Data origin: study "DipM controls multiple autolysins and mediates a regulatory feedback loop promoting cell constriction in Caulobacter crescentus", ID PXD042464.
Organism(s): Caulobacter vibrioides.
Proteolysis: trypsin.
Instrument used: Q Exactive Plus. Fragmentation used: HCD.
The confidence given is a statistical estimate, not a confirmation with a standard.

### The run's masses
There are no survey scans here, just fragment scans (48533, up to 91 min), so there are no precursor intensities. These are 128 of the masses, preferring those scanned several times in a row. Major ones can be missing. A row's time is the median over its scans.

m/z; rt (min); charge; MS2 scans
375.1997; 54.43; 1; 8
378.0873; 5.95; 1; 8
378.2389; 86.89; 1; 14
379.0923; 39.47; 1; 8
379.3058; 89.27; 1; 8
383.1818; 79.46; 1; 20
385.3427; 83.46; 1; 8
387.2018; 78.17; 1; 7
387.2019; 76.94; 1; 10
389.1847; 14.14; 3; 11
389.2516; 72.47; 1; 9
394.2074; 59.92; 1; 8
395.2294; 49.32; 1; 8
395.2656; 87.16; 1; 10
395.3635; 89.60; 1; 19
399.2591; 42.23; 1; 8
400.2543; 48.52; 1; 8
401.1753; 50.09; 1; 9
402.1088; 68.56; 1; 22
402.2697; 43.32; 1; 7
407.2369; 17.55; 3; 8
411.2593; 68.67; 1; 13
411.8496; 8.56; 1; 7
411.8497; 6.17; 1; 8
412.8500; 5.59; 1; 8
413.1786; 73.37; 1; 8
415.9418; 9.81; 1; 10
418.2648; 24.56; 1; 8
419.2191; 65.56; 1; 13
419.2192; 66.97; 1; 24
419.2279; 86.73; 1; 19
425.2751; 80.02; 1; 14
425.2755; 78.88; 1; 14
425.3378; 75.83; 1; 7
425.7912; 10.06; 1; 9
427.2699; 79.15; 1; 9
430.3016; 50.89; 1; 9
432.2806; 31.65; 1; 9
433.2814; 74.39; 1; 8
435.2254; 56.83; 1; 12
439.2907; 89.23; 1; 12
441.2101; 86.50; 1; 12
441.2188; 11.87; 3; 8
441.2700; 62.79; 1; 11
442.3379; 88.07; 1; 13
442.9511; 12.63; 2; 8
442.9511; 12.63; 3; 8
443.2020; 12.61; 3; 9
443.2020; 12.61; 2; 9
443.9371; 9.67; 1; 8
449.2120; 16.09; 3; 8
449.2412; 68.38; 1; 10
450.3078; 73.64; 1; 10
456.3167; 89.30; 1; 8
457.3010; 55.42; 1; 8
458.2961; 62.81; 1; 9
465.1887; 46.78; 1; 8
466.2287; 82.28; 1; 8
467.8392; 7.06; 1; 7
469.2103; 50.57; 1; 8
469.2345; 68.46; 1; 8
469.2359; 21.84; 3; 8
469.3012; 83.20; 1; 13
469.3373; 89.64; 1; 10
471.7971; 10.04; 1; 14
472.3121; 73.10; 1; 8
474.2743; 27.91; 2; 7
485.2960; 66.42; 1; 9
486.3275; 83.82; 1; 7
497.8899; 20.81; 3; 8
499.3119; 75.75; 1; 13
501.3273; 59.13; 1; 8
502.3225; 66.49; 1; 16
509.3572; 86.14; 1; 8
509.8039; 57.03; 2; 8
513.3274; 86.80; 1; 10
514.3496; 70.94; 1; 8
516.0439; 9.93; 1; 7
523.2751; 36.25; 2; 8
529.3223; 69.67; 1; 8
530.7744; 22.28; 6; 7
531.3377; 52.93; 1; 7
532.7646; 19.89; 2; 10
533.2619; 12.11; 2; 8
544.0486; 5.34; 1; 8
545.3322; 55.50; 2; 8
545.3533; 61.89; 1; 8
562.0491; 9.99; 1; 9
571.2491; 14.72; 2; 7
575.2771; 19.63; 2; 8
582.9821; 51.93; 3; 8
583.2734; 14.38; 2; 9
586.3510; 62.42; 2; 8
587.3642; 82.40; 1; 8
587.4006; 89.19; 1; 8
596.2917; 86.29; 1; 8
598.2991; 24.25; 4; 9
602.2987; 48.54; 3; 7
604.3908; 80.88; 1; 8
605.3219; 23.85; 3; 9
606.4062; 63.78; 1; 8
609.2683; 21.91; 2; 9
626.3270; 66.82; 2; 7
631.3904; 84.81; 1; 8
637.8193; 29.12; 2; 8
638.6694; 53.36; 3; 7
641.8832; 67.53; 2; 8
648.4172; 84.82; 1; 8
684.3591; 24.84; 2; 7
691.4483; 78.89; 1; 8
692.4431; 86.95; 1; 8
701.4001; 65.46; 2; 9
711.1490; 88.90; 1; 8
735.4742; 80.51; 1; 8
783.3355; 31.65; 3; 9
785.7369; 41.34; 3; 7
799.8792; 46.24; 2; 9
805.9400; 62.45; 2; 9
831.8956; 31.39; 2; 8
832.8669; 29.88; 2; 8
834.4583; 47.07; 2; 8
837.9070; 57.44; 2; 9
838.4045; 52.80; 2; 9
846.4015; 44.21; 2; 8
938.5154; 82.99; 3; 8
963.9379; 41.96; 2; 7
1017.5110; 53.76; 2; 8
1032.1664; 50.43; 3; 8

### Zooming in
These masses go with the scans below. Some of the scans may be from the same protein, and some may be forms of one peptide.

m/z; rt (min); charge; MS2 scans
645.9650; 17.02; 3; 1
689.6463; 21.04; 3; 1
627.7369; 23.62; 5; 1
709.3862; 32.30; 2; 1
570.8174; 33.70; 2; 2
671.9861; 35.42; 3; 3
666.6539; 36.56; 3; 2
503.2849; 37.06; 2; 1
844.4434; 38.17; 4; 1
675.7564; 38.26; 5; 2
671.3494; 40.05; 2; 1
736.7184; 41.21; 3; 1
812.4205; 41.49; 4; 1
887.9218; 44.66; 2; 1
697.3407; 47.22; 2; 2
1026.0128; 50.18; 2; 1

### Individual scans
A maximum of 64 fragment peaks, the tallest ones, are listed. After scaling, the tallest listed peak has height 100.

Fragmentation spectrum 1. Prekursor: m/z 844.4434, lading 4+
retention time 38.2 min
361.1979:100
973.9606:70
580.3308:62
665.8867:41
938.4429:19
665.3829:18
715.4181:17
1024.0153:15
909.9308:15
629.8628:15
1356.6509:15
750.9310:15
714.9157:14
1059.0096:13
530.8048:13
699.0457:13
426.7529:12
Ranked matches:
1) KVGVKHPDQAVVAVAGPIDHGQVHMTNLDWR - probable
Protein: Glucokinase (glk, B8GXA8)
Assigned peaks: 361.1979 y2; 580.3308 b11(2+); 629.8628 b12(2+); 665.3829 b13(2+); 714.9157 b14(2+); 715.4181 b14(2+) 13C; 909.9308 y15(2+); 938.4429 y16(2+); 973.9606 y17(2+); 1059.0096 y19(2+); 1356.6509 y11

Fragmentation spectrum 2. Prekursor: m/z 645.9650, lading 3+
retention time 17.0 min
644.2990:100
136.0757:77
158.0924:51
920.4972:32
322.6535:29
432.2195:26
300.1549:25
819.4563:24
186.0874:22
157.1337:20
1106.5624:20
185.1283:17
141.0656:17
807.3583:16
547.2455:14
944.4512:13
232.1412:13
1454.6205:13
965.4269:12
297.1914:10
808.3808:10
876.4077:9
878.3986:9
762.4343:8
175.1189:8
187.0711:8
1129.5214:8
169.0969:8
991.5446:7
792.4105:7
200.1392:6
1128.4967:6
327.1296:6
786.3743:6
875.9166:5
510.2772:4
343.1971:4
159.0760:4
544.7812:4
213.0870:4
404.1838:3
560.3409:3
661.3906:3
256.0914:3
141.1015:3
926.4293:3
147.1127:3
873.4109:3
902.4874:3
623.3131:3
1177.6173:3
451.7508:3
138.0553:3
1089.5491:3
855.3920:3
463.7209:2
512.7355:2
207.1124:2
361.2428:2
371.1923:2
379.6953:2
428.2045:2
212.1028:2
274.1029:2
Ranked matches:
1) NAPAKPNDYSAYPDAEGR - secure
Protein: Tryptophan synthase beta chain (trpB, P12290)
Assigned peaks: 136.0757 immonium Y; 141.0656 internal SA-H2O; 141.1015 internal AP-CO; 158.0924 a2; 159.0760 internal SA; 169.0969 internal AP; 175.1189 y1; 186.0874 b2; 187.0711 internal DA; 200.1392 internal AK; 212.1028 internal PN; 213.0870 internal PD; 232.1412 y2; 297.1914 internal PAK; 322.6535 y6(2+); 327.1296 internal PND; 404.1838 y7(2+); 432.2195 y4; 547.2455 y5; 623.3131 internal PAKPND; 644.2990 y6; 807.3583 y7; 875.9166 y16(2+); 878.3986 y8; 965.4269 y9; 1128.4967 y10; 1129.5214 b11; 1454.6205 y13

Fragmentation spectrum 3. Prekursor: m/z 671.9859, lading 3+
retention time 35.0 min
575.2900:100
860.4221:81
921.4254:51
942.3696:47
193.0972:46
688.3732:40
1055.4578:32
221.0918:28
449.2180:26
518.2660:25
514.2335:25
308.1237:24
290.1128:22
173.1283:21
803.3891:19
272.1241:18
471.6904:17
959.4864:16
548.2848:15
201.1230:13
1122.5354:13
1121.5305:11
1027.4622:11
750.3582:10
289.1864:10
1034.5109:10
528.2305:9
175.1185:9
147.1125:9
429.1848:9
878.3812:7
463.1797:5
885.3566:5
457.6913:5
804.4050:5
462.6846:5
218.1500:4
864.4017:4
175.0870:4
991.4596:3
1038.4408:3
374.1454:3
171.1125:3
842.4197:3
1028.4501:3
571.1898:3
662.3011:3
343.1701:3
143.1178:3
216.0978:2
Ranked matches:
1) M(ox)DGNHSGGLGLVGDIGGTNAR - secure
Protein: Glucokinase (glk, B8GXA8)
Assigned peaks: 143.1178 internal GL-CO; 171.1125 internal GL; 175.1185 y1; 216.0978 internal TN; 272.1241 internal VGD; 343.1701 y3-NH3; 462.6846 b10-H2O(2+); 463.1797 b10-NH3(2+); 471.6904 b10(2+); 518.2660 y5; 528.2305 b11(2+); 571.1898 b5; 575.2900 y6; 688.3732 y7; 803.3891 y8; 842.4197 y9-H2O; 860.4221 y9; 885.3566 b9; 942.3696 b10; 959.4864 y10; 991.4596 b11-CH4SO; 1027.4622 a11; 1038.4408 b11-NH3; 1055.4578 b11

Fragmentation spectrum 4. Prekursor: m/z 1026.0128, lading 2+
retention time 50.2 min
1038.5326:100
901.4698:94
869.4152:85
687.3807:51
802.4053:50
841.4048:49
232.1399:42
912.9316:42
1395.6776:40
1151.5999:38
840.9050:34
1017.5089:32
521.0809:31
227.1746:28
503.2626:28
Ranked matches:
1) ILSGPGMEDLHVDLAAAEGR - secure
Protein: Glucokinase (glk, B8GXA8)
Assigned peaks: 227.1746 b2; 232.1399 y2; 503.2626 y5; 687.3807 y7; 802.4053 y8; 840.9050 y16(2+); 841.4048 y16(2+) 13C; 869.4152 y17(2+); 901.4698 y9; 912.9316 y18(2+); 1017.5089 p-NH3(2+); 1038.5326 y10; 1151.5999 y11; 1395.6776 y13

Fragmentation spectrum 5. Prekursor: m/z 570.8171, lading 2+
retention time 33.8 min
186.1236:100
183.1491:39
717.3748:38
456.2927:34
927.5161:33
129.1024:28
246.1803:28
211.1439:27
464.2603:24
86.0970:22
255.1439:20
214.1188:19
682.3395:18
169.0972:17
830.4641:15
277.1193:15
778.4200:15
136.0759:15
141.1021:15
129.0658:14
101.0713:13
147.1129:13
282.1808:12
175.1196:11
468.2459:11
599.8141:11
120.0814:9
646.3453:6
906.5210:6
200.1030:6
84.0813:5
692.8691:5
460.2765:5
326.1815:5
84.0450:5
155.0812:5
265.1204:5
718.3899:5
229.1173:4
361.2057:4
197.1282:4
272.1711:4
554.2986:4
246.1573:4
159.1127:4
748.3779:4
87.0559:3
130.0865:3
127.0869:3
Ranked matches:
1) NVPLAADVDVK - secure
Protein: ATP-dependent zinc metalloprotease FtsH (ftsH, B8H444)
Assigned peaks: 84.0813 immonium K-NH3; 86.0970 immonium L/I; 87.0559 a1; 129.1024 y1-H2O; 130.0865 y1-NH3; 147.1129 y1; 183.1491 internal PL-CO; 186.1236 a2; 197.1282 internal VP; 211.1439 internal PL; 214.1188 b2; 246.1803 y2; 282.1808 internal PLA; 361.2057 y3; 460.2765 y4; 464.2603 y9(2+); 468.2459 internal PLAAD; 646.3453 y6; 717.3748 y7; 830.4641 y8; 927.5161 y9

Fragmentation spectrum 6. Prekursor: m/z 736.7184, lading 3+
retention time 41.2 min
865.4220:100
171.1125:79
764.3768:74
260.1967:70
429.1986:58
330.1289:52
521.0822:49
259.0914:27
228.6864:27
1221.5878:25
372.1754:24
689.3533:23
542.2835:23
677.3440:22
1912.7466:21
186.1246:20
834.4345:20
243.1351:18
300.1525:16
Ranked matches:
1) VAEEIIFGKENITSGASSDIK - probable
Protein: ATP-dependent zinc metalloprotease FtsH (ftsH, B8H444)
Assigned peaks: 171.1125 b2; 186.1246 internal GK; 243.1351 internal EI; 259.0914 internal EE; 260.1967 y2; 300.1525 b3; 330.1289 internal AEE; 372.1754 internal EEI; 429.1986 b4; 542.2835 b5; 677.3440 y7; 764.3768 y8; 865.4220 y9; 1221.5878 y12

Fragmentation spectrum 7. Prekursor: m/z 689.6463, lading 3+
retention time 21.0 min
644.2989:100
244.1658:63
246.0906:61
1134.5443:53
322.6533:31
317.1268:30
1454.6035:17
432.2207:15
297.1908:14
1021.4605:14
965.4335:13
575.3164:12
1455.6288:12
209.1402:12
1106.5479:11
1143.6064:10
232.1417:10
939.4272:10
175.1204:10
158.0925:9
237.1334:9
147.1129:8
Compared with scan 2, this peptide measures about 131.04 Da heavier. Shared peaks include scan 2's y1, y2, y4, y6, y6(2+), y9 and y13. Moved by the same mass: scan 2's b2 to 317.1268 (b3 here).
Ranked matches:
1) MNAPAKPNDYSAYPDAEGR - secure
Protein: Tryptophan synthase beta chain (trpB, P12290)
Assigned peaks: 158.0925 y1-NH3; 175.1204 y1; 232.1417 y2; 246.0906 b2; 297.1908 internal PAK; 317.1268 b3; 322.6533 y6(2+); 432.2207 y4; 644.2989 y6; 939.4272 b9; 965.4335 y9; 1454.6035 y13

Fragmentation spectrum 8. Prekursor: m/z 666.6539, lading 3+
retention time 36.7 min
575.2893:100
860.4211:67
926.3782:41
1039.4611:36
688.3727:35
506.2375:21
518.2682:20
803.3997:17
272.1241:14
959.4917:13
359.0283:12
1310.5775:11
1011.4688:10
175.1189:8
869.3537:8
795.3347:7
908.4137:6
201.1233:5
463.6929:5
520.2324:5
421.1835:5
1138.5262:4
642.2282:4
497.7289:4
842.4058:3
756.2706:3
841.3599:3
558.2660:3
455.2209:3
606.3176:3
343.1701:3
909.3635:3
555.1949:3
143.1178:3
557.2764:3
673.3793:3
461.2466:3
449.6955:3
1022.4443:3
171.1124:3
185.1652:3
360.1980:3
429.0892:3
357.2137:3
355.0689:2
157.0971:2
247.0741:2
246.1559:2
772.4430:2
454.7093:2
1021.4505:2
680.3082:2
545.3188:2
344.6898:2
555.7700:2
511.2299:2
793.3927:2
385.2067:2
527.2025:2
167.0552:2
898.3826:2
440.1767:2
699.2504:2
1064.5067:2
Relative to scan 3, the neutral mass is about 16.00 Da lighter. Shared peaks include that scan's y1, y5, y6, y7, y8, y9 and y10. Moved by the same mass, divided by the ion's charge: scan 3's b5 to 555.1949, b9 to 869.3537, b10 to 926.3782, b10(2+) to 463.6929, b11 to 1039.4611.
Ranked matches:
1) MDGNHSGGLGLVGDIGGTNAR - secure
Protein: Glucokinase (glk, B8GXA8)
Assigned peaks: 143.1178 internal GL-CO; 157.0971 internal VG; 171.1124 internal GL; 175.1189 y1; 246.1559 y2; 247.0741 b2; 272.1241 internal VGD; 343.1701 y3-NH3; 344.6898 y7(2+); 360.1980 y3; 385.2067 internal LVGD; 461.2466 y4; 463.6929 b10(2+); 511.2299 b11-H2O(2+); 518.2682 y5; 520.2324 b11(2+); 527.2025 a5; 555.1949 b5; 557.2764 y6-H2O; 558.2660 y6-NH3; 575.2893 y6; 642.2282 b6; 688.3727 y7; 699.2504 b7; 756.2706 b8; 803.3997 y8; 841.3599 a9; 842.4058 y9-H2O; 860.4211 y9; 869.3537 b9; 898.3826 a10; 926.3782 b10; 959.4917 y10; 1011.4688 a11; 1021.4505 b11-H2O; 1039.4611 b11; 1138.5262 b12; 1310.5775 b14

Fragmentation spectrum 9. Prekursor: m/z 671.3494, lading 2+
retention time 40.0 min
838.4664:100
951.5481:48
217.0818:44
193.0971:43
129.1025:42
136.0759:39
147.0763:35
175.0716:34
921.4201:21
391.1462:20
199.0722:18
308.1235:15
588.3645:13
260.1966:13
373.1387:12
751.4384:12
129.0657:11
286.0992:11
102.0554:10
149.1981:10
Ranked matches:
1) SSSEISYSQLLK - secure
Protein: ATP-dependent zinc metalloprotease FtsH (ftsH, B8H444)
Assigned peaks: 102.0554 immonium E; 129.1025 y1-H2O; 136.0759 immonium Y; 147.0763 a2; 175.0716 b2; 199.0722 internal SE-H2O; 217.0818 internal SE; 260.1966 y2; 373.1387 b4-H2O; 391.1462 b4; 588.3645 y5; 751.4384 y6; 838.4664 y7; 951.5481 y8

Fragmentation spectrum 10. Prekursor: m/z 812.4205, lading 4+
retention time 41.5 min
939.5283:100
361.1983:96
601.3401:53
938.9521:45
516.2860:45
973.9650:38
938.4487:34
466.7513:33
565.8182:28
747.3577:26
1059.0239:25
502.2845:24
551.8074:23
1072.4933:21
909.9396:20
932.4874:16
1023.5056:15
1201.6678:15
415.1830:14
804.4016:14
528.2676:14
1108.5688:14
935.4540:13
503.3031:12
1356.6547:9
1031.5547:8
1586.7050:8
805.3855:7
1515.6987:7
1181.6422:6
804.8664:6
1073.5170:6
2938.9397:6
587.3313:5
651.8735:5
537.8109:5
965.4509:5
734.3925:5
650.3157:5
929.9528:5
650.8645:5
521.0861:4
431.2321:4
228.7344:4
Against scan 1, the neutral mass is about 128.09 Da lighter. Recurring here: that scan's y2, y11, y15(2+), y16(2+), y17(2+) and y19(2+). Shifted by that mass, divided by the ion's charge: scan 1's b11(2+) to 516.2860 (b10(2+) here), b12(2+) to 565.8182 (b11(2+) here), b13(2+) to 601.3401 (b12(2+) here), b14(2+) to 650.8645 (b13(2+) here).
Ranked matches:
1) VGVKHPDQAVVAVAGPIDHGQVHMTNLDWR - secure
Protein: Glucokinase (glk, B8GXA8)
Assigned peaks: 361.1983 y2; 431.2321 b8(2+); 466.7513 b9(2+); 503.3031 b5-H2O; 516.2860 b10(2+); 565.8182 b11(2+); 601.3401 b12(2+); 650.3157 y10(2+); 650.8645 b13(2+); 747.3577 y12(2+); 804.4016 y6; 804.8664 y13(2+); 909.9396 y15(2+); 929.9528 y16-NH3(2+); 932.4874 b9; 935.4540 y7; 938.4487 y16(2+); 938.9521 y16(2+) 13C; 965.4509 y17-NH3(2+); 973.9650 y17(2+); 1023.5056 y18(2+); 1031.5547 b10; 1059.0239 y19(2+); 1072.4933 y8; 1108.5688 y20(2+); 1201.6678 b12; 1356.6547 y11

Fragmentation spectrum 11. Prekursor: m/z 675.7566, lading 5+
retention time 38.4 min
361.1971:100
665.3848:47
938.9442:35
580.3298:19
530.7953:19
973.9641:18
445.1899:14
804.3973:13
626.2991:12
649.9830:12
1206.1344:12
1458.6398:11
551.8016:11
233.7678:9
Same neutral mass as scan 1, at another charge and at about the same time. Shared peaks include that scan's b11(2+), b13(2+), y2 and y17(2+).
Ranked matches:
1) KVGVKHPDQAVVAVAGPIDHGQVHMTNLDWR - uncertain
Protein: Glucokinase (glk, B8GXA8), if the peptide is right
Assigned peaks: 361.1971 y2; 530.7953 b10(2+); 580.3298 b11(2+); 665.3848 b13(2+); 804.3973 y6; 973.9641 y17(2+)

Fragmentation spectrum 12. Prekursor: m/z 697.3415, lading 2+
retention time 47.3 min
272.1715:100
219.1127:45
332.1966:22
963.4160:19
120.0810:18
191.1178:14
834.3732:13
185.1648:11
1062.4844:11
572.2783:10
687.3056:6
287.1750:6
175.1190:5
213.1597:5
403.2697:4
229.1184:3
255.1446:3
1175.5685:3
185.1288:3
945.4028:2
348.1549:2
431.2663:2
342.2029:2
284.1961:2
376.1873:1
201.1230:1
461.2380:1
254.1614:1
Ranked matches:
1) FALVEFDGQDPR - secure
Protein: Glucokinase (glk, B8GXA8)
Assigned peaks: 120.0810 immonium F; 175.1190 y1; 185.1288 internal AL; 185.1648 internal LV-CO; 191.1178 a2; 201.1230 internal VE-CO; 213.1597 internal LV; 219.1127 b2; 229.1184 internal VE; 254.1614 y2-H2O; 255.1446 y2-NH3; 272.1715 y2; 284.1961 internal ALV; 332.1966 b3; 342.2029 internal LVE; 376.1873 internal VEF; 403.2697 a4; 431.2663 b4; 572.2783 y5; 687.3056 y6; 834.3732 y7; 945.4028 y8-H2O; 963.4160 y8; 1062.4844 y9; 1175.5685 y10

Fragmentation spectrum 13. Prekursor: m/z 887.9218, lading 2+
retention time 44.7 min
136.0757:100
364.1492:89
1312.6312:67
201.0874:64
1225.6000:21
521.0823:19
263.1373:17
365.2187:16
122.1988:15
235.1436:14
Ranked matches:
1) AEYVSTTDTEALEAFK - probable
Protein: Tryptophan synthase beta chain (trpB, P12290)
Assigned peaks: 136.0757 immonium Y; 201.0874 b2; 235.1436 internal YV-CO; 263.1373 internal YV; 364.1492 b3; 365.2187 y3; 1225.6000 y11; 1312.6312 y12

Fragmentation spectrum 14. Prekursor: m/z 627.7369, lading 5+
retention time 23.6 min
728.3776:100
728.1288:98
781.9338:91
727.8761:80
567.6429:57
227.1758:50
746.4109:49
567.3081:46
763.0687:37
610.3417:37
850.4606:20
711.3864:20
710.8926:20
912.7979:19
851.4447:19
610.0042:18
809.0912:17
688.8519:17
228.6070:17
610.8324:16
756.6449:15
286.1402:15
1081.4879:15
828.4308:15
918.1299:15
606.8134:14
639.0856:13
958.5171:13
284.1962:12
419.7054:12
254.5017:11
Ranked matches:
1) LIGVEAAGHGVSTDKHAASLTGGRPGVLHGNR - probable
Protein: Tryptophan synthase beta chain (trpB, P12290)
Assigned peaks: 227.1758 b2; 284.1962 b3; 286.1402 internal GVE; 567.3081 y17(3+); 567.6429 y17(3+) 13C; 610.0042 y18(3+); 610.3417 y18(3+) 13C; 610.8324 y12(2+); 710.8926 y14(2+); 746.4109 y15(2+); 763.0687 y23(3+); 781.9338 y16(2+); 850.4606 y17(2+); 851.4447 y26(3+); 918.1299 y28(3+)

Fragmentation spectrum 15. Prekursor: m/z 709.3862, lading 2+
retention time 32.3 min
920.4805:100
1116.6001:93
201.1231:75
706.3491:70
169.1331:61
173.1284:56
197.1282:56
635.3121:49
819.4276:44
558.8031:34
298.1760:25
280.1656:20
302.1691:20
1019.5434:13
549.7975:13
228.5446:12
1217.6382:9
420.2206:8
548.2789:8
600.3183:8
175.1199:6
Ranked matches:
1) SLTPVTLASQSSAR - secure
Protein: Nucleoside triphosphate pyrophosphatase (CC_0002, Q9AC58)
Assigned peaks: 169.1331 internal PV-CO; 173.1284 a2; 175.1199 y1; 197.1282 internal PV; 201.1231 b2; 280.1656 internal TPV-H2O; 298.1760 internal TPV; 302.1691 b3; 420.2206 y4; 548.2789 y5; 549.7975 y11-H2O(2+); 558.8031 y11(2+); 600.3183 y12-H2O(2+); 635.3121 y6; 706.3491 y7; 819.4276 y8; 920.4805 y9; 1019.5434 y10; 1116.6001 y11; 1217.6382 y12

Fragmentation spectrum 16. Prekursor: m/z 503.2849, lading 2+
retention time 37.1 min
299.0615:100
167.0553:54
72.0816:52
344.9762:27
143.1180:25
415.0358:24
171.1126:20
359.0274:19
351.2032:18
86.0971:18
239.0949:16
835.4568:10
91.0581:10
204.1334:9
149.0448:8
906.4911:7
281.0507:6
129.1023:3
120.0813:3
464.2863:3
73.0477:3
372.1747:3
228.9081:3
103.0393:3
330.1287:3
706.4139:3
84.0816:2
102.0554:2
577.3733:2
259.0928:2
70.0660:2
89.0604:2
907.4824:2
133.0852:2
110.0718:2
Ranked matches:
1) VAEEIIFGK - secure
Protein: ATP-dependent zinc metalloprotease FtsH (ftsH, B8H444)
Assigned peaks: 72.0816 immonium V; 84.0816 immonium K-NH3; 86.0971 immonium L/I; 102.0554 immonium E; 120.0813 immonium F; 129.1023 y1-H2O; 143.1180 a2; 171.1126 b2; 204.1334 y2; 330.1287 internal AEE; 351.2032 y3; 372.1747 internal EEI; 464.2863 y4; 577.3733 y5; 706.4139 y6; 835.4568 y7; 906.4911 y8

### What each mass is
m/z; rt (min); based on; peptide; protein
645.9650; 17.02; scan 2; NAPAKPNDYSAYPDAEGR; trpB
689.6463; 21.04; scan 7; MNAPAKPNDYSAYPDAEGR; trpB
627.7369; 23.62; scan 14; LIGVEAAGHGVSTDKHAASLTGGRPGVLHGNR; trpB
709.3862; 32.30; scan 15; SLTPVTLASQSSAR; CC_0002
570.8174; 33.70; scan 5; NVPLAADVDVK; ftsH
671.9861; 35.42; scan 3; M(ox)DGNHSGGLGLVGDIGGTNAR; glk
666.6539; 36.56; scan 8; MDGNHSGGLGLVGDIGGTNAR; glk
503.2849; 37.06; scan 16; VAEEIIFGK; ftsH
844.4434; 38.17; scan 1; KVGVKHPDQAVVAVAGPIDHGQVHMTNLDWR; glk
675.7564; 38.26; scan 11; KVGVKHPDQAVVAVAGPIDHGQVHMTNLDWR (uncertain); glk, if the peptide is right
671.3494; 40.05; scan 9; SSSEISYSQLLK; ftsH
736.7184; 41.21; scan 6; VAEEIIFGKENITSGASSDIK; ftsH
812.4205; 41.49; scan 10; VGVKHPDQAVVAVAGPIDHGQVHMTNLDWR; glk
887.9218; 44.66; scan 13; AEYVSTTDTEALEAFK; trpB
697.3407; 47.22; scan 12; FALVEFDGQDPR; glk
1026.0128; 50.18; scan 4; ILSGPGMEDLHVDLAAAEGR; glk

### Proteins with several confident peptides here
- Scans 1, 3, 4, 8, 10 and 12: 5 peptides of Glucokinase (glk, B8GXA8). These scans cover residues 1-33, 58-88 and 199-218 of its 331 residues. Scan 11 may belong here too.
- Scans 2, 7, 13 and 14: 4 peptides of Tryptophan synthase beta chain (trpB, P12290). These scans cover residues 1-19, 264-295 and 334-349 of its 406 residues.
- Scans 5, 6, 9 and 16: 4 peptides of ATP-dependent zinc metalloprotease FtsH (ftsH, B8H444). These scans cover residues 30-41, 336-346 and 473-493 of its 626 residues.